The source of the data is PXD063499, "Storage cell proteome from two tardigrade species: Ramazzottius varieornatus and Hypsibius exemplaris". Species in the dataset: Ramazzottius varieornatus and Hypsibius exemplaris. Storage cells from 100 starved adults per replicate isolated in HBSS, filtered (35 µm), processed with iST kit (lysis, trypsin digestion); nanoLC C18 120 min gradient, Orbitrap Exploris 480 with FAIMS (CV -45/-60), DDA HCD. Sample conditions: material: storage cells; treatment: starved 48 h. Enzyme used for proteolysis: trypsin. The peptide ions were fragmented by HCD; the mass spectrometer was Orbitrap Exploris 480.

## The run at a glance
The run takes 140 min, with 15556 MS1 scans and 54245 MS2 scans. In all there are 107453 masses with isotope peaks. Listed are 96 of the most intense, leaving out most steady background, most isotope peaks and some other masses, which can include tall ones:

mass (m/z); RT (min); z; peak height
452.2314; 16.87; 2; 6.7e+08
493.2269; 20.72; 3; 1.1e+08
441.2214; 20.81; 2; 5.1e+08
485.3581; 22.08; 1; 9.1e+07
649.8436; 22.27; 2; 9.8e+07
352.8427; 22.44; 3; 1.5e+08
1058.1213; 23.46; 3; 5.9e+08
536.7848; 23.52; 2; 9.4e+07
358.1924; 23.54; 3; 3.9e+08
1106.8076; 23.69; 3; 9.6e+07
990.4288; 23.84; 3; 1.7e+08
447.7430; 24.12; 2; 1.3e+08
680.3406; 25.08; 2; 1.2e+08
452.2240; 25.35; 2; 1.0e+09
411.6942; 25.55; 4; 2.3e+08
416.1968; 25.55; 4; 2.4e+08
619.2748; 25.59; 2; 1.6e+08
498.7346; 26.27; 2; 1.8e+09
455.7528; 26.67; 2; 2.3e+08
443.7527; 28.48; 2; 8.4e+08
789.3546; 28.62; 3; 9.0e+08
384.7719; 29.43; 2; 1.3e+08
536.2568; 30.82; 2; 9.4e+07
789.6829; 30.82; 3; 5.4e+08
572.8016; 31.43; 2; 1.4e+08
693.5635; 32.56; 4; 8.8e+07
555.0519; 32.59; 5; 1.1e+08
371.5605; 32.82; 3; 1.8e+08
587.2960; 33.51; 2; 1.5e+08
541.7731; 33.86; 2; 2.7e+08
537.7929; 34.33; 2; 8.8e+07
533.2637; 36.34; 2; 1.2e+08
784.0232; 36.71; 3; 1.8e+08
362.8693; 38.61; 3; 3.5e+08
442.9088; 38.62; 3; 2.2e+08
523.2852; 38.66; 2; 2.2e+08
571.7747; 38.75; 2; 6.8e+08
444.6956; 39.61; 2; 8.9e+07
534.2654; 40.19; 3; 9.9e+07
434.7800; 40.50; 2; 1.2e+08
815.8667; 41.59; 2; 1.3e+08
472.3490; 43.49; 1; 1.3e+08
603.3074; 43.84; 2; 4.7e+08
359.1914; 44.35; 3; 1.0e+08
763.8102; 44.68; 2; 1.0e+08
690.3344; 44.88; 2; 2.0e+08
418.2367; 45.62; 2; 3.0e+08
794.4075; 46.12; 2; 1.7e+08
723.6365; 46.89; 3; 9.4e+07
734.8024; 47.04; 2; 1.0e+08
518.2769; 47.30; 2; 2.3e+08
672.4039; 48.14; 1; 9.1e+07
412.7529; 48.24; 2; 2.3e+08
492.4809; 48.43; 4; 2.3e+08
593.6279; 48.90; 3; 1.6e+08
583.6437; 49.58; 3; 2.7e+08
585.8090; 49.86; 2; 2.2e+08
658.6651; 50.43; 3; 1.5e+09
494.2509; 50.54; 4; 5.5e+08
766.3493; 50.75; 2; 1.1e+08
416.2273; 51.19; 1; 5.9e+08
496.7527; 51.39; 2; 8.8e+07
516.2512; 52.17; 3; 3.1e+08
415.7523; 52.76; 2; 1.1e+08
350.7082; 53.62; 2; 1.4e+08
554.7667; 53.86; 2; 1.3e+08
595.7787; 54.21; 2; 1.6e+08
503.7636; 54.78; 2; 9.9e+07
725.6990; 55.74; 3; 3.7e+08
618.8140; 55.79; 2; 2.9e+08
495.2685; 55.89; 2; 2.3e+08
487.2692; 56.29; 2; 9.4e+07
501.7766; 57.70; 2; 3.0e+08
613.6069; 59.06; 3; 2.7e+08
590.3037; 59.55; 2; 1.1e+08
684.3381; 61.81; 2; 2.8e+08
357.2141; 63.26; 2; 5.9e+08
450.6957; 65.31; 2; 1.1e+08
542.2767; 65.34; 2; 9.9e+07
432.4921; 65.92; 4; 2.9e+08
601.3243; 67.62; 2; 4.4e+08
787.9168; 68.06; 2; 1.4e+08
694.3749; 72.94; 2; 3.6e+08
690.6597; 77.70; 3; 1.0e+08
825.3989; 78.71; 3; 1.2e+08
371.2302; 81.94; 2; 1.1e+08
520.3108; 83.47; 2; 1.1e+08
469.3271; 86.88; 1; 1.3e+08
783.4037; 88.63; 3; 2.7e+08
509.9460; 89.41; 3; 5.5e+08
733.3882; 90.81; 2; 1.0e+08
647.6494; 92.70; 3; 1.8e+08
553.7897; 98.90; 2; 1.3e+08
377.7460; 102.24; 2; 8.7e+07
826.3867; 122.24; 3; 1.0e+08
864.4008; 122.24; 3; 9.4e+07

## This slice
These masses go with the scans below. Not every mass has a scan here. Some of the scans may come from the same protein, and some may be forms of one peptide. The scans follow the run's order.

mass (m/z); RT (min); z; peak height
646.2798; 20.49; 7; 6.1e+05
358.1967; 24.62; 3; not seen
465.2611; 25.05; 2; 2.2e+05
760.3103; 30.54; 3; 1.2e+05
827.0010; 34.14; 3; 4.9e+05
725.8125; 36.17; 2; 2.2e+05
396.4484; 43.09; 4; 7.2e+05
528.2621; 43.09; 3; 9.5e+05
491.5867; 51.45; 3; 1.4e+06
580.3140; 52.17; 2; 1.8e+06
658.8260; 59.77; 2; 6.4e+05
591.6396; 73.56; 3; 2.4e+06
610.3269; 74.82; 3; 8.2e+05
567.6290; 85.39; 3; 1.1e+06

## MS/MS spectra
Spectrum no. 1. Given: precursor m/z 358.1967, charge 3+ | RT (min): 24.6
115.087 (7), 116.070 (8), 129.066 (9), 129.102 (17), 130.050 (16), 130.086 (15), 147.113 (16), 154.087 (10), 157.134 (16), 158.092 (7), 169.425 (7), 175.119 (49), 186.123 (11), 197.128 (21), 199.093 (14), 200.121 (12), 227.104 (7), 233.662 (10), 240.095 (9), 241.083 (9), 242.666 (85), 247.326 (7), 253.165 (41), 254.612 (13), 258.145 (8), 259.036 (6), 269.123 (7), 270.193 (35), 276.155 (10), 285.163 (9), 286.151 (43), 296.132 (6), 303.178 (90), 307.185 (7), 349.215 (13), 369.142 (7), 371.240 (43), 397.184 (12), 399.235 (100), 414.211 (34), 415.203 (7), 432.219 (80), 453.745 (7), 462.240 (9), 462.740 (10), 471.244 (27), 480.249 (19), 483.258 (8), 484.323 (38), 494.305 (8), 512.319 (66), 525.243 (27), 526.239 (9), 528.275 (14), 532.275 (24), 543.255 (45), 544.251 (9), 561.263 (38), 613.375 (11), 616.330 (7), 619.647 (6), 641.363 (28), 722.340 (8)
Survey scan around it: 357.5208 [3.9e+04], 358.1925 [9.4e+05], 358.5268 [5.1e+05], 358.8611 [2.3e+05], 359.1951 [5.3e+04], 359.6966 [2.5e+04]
Ion assignments:
158.092: y1-NH3
175.119: y1
200.121: b3++
253.165: b2-NH3
270.193: b2
286.151: y2-NH3
303.178: y2
371.240: a3
399.235: b3
414.211: y3-H2O
432.219: y3
471.244: y7-H2O++
480.249: y7++
484.323: a4
494.305: b4-H2O
512.319: b4
528.275: internal-RELE
543.255: y4-H2O
561.263: y4
641.363: b5
Call: LRELEEQR (likely, 75%) / IREIEEQR (long shot, 25%)

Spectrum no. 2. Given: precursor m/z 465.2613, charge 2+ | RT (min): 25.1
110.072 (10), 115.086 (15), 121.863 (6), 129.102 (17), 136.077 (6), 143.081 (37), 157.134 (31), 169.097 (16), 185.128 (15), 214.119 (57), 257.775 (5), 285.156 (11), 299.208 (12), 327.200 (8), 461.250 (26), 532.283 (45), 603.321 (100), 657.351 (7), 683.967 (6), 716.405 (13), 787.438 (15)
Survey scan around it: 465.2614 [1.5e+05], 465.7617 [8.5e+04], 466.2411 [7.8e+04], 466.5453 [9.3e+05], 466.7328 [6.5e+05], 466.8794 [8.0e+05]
Ion assignments:
115.086: a2
143.081: b2
157.134: internal-AI-CO
185.128: internal-AI
214.119: b3
299.208: a4
327.200: b4
461.250: y5
532.283: y6
603.321: y7
716.405: y8
787.438: y9
Call: AAAIAATAGGR (near certain, 99%)

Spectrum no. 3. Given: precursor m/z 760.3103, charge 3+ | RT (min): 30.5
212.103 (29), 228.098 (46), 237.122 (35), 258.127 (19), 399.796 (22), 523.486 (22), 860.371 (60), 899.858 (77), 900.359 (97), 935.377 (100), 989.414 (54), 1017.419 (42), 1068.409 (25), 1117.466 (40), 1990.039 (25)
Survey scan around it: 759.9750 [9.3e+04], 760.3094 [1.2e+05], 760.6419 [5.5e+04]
Ion assignments:
228.098: b3-H2O
860.371: y8
899.858: y16++
900.359: y16++ isotope
935.377: y17++
989.414: y9
1117.466: y10
Call: GSTYAADDDQHQESSSYSSSR at M+1 (very likely, 90%)

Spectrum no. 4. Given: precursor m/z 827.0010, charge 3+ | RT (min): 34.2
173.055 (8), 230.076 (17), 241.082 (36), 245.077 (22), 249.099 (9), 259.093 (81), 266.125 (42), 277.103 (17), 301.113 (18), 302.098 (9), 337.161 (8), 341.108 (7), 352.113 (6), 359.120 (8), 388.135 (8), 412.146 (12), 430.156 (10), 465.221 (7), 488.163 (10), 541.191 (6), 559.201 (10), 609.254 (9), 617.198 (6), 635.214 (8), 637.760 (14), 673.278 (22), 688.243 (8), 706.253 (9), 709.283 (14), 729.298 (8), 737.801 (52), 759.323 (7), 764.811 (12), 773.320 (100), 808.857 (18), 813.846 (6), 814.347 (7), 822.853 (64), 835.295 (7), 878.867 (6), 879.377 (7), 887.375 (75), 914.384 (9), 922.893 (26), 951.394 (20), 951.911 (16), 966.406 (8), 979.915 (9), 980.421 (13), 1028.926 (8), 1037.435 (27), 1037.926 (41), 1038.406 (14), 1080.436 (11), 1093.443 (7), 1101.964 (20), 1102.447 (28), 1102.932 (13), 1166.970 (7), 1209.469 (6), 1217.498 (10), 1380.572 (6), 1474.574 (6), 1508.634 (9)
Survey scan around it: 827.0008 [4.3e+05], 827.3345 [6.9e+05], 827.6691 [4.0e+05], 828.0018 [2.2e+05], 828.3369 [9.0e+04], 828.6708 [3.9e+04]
Ion assignments:
173.055: internal-GD
230.076: internal-GGD
245.077: internal-ED
249.099: b2-NH3
259.093: y2-H2O
266.125: b2
277.103: y2
301.113: internal-AGGD
302.098: internal-GDE
337.161: b3
359.120: internal-GGDE
388.135: y3-H2O
465.221: b4
609.254: b10++
617.198: y6-H2O
635.214: y6
637.760: b11++
673.278: b12++
688.243: y7-H2O
706.253: y7
709.283: b6
729.298: b13-NH3++
737.801: b13++
764.811: b14-NH3++
773.320: b14++
813.846: b15-H2O++
814.347: b15-NH3++
822.853: b15++
835.295: y8
878.867: b16-NH3++
887.375: b16++
914.384: b17-NH3++
922.893: b17++
951.394: b18++
979.915: b19++
980.421: b19++ isotope
1028.926: b20-NH3++
1037.435: b20++
1080.436: b9
1093.443: b21-NH3++
1101.964: b21++
1217.498: b10
Call: HQAQEDQENHGAEAVEAGGDEEE (near certain, 99%)

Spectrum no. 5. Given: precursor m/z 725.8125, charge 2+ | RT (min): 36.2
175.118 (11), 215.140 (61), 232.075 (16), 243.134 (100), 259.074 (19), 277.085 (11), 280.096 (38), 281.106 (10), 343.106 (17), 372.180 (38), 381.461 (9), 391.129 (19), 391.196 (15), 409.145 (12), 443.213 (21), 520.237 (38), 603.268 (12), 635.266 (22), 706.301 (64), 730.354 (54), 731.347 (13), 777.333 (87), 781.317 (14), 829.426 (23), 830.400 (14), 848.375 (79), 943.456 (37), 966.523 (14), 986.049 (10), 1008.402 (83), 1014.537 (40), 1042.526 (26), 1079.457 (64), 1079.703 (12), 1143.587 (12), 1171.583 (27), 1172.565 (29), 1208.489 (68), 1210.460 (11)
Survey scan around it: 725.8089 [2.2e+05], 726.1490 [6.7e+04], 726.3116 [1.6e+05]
Ion assignments:
175.118: y1
215.140: a2
232.075: internal-AC(+57.02)
243.134: b2
372.180: b3
391.196: y3
443.213: b4
520.237: y4
635.266: y5
706.301: y6
777.333: y7
848.375: y8
1008.402: y9
1079.457: y10
1208.489: y11
Call: LEEAC(+57.02)AAADESER (near certain, 99%)

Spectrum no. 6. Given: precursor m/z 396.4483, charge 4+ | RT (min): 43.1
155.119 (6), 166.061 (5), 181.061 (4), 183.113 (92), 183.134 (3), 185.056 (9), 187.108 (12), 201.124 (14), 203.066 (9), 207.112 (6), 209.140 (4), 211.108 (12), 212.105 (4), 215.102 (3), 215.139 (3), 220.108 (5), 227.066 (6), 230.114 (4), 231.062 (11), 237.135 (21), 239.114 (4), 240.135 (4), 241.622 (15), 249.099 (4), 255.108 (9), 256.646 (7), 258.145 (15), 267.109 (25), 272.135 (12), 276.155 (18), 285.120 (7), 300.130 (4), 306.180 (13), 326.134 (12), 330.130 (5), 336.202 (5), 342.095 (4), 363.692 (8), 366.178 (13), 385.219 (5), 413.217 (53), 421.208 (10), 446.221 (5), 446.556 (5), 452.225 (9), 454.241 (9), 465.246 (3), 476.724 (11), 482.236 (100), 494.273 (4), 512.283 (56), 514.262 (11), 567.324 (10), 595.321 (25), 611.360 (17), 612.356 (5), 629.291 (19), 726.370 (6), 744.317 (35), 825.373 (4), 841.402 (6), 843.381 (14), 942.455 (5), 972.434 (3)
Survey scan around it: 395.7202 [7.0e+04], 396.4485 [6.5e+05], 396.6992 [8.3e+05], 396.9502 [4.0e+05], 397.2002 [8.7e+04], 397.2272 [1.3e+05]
Ion assignments:
187.108: internal-VD-CO
201.124: a2
203.066: internal-DD-CO
207.112: y3++
209.140: internal-VH-CO
211.108: b2-H2O
215.102: internal-VD
231.062: internal-DD
237.135: internal-VH
239.114: internal-HE-CO
241.622: b4-H2O++
249.099: internal-HE-H2O
256.646: y4++
258.145: y2-H2O
267.109: internal-HE
272.135: internal-DR
276.155: y2
306.180: y5++
326.134: b3-H2O
330.130: internal-DDV
336.202: internal-VVH
363.692: y6++
366.178: internal-VHE
385.219: internal-DRL
413.217: y3
421.208: y7++
452.225: y11+++
465.246: internal-VVHE
476.724: y8-H2O++
482.236: b4-H2O
494.273: y4-H2O
512.283: y4
514.262: internal-DRLE
595.321: b5-H2O
611.360: y5
726.370: y6
841.402: y7
972.434: b8
Call: EVDRLEDDVVHEK (near certain, 99%)

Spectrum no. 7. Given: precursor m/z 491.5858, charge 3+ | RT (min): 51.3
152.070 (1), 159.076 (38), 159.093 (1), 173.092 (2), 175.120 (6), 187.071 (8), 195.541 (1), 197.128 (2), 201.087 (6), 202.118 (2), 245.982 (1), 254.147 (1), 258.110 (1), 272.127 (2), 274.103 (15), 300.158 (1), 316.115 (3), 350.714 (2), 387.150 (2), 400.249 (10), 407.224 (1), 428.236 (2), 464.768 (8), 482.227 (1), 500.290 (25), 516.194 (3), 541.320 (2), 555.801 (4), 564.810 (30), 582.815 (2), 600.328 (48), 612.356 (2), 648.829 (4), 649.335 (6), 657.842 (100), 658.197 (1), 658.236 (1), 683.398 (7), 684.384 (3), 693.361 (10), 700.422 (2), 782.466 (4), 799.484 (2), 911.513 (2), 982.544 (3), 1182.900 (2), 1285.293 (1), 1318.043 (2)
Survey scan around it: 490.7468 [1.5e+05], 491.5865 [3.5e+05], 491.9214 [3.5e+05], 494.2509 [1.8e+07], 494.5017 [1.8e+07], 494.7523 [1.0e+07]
Ion assignments:
159.076: b2
173.092: internal-AE-CO
175.120: y1
187.071: internal-AD
201.087: internal-AE
258.110: internal-ADA
272.127: internal-AEA
274.103: b3
300.158: internal-AEV
316.115: internal-DAE
350.714: y6++
387.150: internal-ADAE
400.249: y7++
428.236: y3-NH3
464.768: y8++
500.290: y9++
541.320: y4-NH3
555.801: y10-H2O++
564.810: y10++
600.328: y11++
612.356: y5-NH3
649.335: y12-NH3++
657.842: y12++
683.398: y6-NH3
693.361: y13++
700.422: y6
782.466: y7-NH3
799.484: y7
911.513: y8-NH3
982.544: y9-NH3
Call: SADAEAEVAALNRR (near certain, 99%)

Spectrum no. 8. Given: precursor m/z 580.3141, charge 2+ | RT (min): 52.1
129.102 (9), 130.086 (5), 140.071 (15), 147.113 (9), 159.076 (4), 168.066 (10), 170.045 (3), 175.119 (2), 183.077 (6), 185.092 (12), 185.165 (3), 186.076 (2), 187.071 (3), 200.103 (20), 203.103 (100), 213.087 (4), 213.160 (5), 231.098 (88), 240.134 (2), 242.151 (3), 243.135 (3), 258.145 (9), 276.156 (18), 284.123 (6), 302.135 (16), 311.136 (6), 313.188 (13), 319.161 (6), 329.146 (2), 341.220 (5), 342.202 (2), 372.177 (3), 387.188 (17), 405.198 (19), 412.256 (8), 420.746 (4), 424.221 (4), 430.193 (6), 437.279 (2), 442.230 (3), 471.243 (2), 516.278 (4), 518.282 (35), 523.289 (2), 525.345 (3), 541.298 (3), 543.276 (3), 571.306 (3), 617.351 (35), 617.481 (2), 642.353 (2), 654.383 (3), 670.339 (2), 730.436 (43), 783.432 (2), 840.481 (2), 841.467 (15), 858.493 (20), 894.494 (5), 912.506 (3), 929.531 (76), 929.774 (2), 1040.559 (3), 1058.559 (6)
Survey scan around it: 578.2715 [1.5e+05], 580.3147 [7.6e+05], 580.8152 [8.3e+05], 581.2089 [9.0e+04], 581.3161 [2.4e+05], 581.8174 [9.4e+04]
Ion assignments:
129.102: y1-H2O
130.086: y1-NH3
147.113: y1
185.165: internal-LV-CO
200.103: internal-AQ
203.103: a2
213.087: b2-H2O
213.160: internal-LV
231.098: b2
242.151: internal-QL
243.135: internal-IE
258.145: y2-H2O
276.156: y2
284.123: b3-H2O
302.135: b3
311.136: internal-EAQ-H2O
313.188: internal-AQL
329.146: internal-EAQ
341.220: internal-QLV
342.202: internal-VIE
372.177: internal-IEE
387.188: y3-H2O
405.198: y3
412.256: internal-AQLV
420.746: y7-H2O++
430.193: b4
442.230: internal-EAQL
471.243: internal-VIEE
518.282: y4
543.276: b5
571.306: precursor-H2O++
617.351: y5
642.353: b6
730.436: y6
840.481: y7-H2O
841.467: y7-NH3
858.493: y7
912.506: y8-NH3
929.531: y8
1040.559: y9-H2O
Call: TEAQLVIEEK (near certain, 99%)

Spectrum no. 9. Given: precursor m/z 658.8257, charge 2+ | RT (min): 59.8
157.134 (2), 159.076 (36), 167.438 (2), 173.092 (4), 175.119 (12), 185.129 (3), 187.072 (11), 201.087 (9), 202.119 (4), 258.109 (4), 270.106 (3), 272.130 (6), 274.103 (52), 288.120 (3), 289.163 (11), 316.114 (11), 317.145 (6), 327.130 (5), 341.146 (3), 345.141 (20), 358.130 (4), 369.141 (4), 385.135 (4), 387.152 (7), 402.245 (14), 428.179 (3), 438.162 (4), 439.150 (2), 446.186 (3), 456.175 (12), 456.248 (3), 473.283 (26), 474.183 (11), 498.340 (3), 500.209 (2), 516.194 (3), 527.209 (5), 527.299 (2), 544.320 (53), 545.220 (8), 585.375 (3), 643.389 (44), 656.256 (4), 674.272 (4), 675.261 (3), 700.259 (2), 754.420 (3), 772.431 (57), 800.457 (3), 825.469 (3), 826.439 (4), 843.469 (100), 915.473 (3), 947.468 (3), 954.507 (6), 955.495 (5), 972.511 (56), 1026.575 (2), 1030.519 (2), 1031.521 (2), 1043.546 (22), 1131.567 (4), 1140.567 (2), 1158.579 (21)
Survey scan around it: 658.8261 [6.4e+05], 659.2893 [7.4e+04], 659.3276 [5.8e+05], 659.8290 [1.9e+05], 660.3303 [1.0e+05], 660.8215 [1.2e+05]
Compared with scan 7, this peptide measures about 156.10 Da lighter. The peaks in common include scan 7's b2, b3 and y1. Shifted by that mass: scan 7's y6 to 544.320 (y5 here), y7 to 643.389 (y6 here).
Ion assignments:
157.134: internal-AL-CO
159.076: b2
173.092: internal-AE-CO
175.119: y1
185.129: internal-AL
187.072: internal-AD
201.087: internal-AE
258.109: internal-ADA
274.103: b3
289.163: y2
316.114: internal-DAE
317.145: a4
327.130: b4-H2O
345.141: b4
387.152: internal-ADAE
402.245: y3
446.186: a5
456.175: b5-H2O
473.283: y4
474.183: b5
527.209: b6-H2O
527.299: y5-NH3
544.320: y5
545.220: b6
643.389: y6
656.256: b7-H2O
754.420: y7-H2O
772.431: y7
826.439: y8-NH3
843.469: y8
954.507: y9-H2O
972.511: y9
1043.546: y10
1140.567: y11-H2O
1158.579: y11
Call: SADAEAEVAALNR (near certain, 99%)

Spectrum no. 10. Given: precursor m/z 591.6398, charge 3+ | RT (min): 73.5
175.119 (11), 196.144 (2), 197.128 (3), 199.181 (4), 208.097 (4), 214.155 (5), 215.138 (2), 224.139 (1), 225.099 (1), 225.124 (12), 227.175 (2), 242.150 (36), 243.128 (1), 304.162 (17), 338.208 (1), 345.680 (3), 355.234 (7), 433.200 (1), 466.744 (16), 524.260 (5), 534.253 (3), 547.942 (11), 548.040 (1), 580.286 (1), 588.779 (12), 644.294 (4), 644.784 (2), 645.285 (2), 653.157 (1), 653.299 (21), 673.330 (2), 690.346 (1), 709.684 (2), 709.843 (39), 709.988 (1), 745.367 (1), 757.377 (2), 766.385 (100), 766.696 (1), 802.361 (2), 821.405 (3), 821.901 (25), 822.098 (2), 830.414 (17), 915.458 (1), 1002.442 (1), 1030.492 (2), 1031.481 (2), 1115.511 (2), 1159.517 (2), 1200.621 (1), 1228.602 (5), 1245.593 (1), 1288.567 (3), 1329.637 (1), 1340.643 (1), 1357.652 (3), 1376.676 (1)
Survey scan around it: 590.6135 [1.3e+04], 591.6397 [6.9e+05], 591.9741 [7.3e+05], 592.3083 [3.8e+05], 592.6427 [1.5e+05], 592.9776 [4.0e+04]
Ion assignments:
175.119: y1
199.181: internal-LL-CO
214.155: a2
224.139: b2-H2O
225.124: b2-NH3
227.175: internal-LL
242.150: b2
304.162: y2
338.208: b3-NH3
345.680: y5++
355.234: b3
433.200: y3
466.744: y7++
524.260: y8++
534.253: y4
588.779: y9++
644.294: y10-H2O++
644.784: y10-NH3++
645.285: y10-NH3++ isotope
653.299: y10++
673.330: y5-NH3
709.843: y11++
757.377: y12-H2O++
766.385: y12++
821.405: y13-H2O++
821.901: y13-NH3++
830.414: y13++
915.458: y7-NH3
1159.517: y9-NH3
1288.567: y10-NH3
Call: IQLLEEDLERTEER (near certain, 99%)

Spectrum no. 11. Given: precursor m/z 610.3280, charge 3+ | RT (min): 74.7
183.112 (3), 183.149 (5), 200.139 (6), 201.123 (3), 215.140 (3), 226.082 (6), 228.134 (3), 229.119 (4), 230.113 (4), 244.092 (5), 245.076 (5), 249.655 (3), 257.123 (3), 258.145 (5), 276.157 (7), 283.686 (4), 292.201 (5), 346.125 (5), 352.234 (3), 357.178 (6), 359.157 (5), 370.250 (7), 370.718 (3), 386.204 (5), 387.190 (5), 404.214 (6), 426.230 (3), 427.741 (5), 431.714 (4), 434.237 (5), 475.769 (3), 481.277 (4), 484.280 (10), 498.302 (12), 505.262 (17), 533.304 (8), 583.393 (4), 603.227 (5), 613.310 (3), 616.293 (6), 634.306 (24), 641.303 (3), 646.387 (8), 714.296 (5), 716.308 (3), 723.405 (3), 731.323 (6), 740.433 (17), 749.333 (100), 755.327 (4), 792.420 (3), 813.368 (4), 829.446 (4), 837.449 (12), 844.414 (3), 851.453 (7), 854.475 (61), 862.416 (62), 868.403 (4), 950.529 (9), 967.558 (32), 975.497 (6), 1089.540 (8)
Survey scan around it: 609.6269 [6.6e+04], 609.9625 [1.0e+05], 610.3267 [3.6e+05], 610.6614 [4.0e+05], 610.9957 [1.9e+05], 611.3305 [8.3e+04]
Ion assignments:
200.139: internal-NL-CO
201.123: internal-LD-CO
226.082: internal-EN-H2O
228.134: internal-NL
229.119: internal-LD
230.113: internal-TQ
244.092: internal-EN
245.076: internal-DE
249.655: b4++
257.123: internal-QQ
258.145: y2-H2O
276.157: y2
346.125: internal-DET
352.234: b3-H2O
357.178: internal-IEN
359.157: internal-ETQ
370.250: b3
370.718: b6++
386.204: y3-H2O
387.190: y3-NH3
404.214: y3
427.741: b7++
431.714: y7++
475.769: b8-NH3++
481.277: b4-NH3
484.280: b8++
498.302: b4
505.262: y4
616.293: y5-H2O
634.306: y5
723.405: b6-NH3
731.323: y6-H2O
740.433: b6
749.333: y6
837.449: b7-NH3
844.414: y7-H2O
854.475: b7
862.416: y7
950.529: b8-NH3
967.558: b8
975.497: y8
1089.540: y9
Call: KIQQIENLLDETQEK (near certain, 99%)

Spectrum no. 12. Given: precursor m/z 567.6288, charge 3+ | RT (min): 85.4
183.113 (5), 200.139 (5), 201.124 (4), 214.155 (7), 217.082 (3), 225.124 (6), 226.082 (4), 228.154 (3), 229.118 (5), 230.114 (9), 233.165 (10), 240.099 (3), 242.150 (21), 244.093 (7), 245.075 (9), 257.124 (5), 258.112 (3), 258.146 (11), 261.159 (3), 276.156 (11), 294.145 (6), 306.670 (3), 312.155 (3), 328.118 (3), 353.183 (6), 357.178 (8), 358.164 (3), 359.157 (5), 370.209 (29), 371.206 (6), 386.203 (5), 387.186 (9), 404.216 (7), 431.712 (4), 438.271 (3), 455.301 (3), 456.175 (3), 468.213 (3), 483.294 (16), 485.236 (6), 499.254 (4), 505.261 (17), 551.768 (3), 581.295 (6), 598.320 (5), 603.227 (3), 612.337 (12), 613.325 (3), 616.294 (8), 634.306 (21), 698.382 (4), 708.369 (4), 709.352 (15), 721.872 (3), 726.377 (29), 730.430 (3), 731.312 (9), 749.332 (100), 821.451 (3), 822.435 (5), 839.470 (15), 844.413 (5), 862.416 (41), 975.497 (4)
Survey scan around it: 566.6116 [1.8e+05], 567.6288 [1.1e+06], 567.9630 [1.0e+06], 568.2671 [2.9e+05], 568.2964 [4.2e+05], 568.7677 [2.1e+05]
Against scan 11, this peptide measures about 128.10 Da lighter. Shared peaks include that scan's y2, y3, y4, y5, y6, y7, y7++ and y8. Shifted by that mass: that scan's b3 to 242.150 (b2 here), b4 to 370.209 (b3 here), b6 to 612.337 (b5 here), b7 to 726.377 (b6 here), b8 to 839.470 (b7 here).
Ion assignments:
201.124: internal-LD-CO
214.155: a2
217.082: internal-DE-CO
225.124: b2-NH3
226.082: internal-EN-H2O
229.118: internal-LD
230.114: internal-TQ
242.150: b2
244.093: internal-EN
245.075: internal-DE
257.124: internal-QQ
258.146: y2-H2O
276.156: y2
353.183: b3-NH3
357.178: internal-IEN
358.164: internal-LDE
359.157: internal-ETQ
370.209: b3
386.203: y3-H2O
387.186: y3-NH3
404.216: y3
431.712: y7++
455.301: a4
483.294: b4
485.236: internal-QIEN
499.254: internal-QQIE
505.261: y4
612.337: b5
616.294: y5-H2O
634.306: y5
698.382: a6
708.369: b6-H2O
709.352: b6-NH3
726.377: b6
749.332: y6
821.451: b7-H2O
822.435: b7-NH3
839.470: b7
844.413: y7-H2O
862.416: y7
975.497: y8
Call: IQQIENLLDETQEK (near certain, 99%)

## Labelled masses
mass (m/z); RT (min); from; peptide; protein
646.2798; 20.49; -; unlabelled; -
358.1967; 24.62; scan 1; LRELEEQR (I or L uncertain); Troponin T (A0A1D1UKS4)
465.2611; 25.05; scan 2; AAAIAATAGGR; Troponin T (A0A1D1UKS4)
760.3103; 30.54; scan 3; GSTYAADDDQHQESSSYSSSR at M+1; Troponin T (A0A1D1UKS4)
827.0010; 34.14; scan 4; HQAQEDQENHGAEAVEAGGDEEE; Troponin T (A0A1D1UKS4)
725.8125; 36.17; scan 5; LEEAC(+57.02)AAADESER; Tropomyosin (A0A1D1V1Q9)
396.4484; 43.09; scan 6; EVDRLEDDVVHEK; Tropomyosin (A0A1D1V1Q9)
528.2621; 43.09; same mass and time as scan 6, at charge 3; EVDRLEDDVVHEK; Tropomyosin (A0A1D1V1Q9)
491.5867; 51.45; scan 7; SADAEAEVAALNRR; Tropomyosin (A0A1D1V1Q9)
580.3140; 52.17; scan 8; TEAQLVIEEK; Troponin T (A0A1D1UKS4)
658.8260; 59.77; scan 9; SADAEAEVAALNR; Tropomyosin (A0A1D1V1Q9)
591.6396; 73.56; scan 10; IQLLEEDLERTEER; Tropomyosin (A0A1D1V1Q9)
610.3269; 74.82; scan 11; KIQQIENLLDETQEK; Tropomyosin (A0A1D1V1Q9)
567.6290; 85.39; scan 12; IQQIENLLDETQEK; Tropomyosin (A0A1D1V1Q9)

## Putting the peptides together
- Scans 1, 2, 3, 4 and 8: 5 peptides of Troponin T (RvY_02526, A0A1D1UKS4). These scans cover residues 36-45, 57-64, 134-144 and 321-364 of its 364 residues.
- Scans 5, 6, 7, 9, 10, 11 and 12: 7 peptides of Tropomyosin (RvY_05755, A0A1D1V1Q9). These scans cover residues 49-63, 78-105, 113-125 and 252-264 of its 284 residues.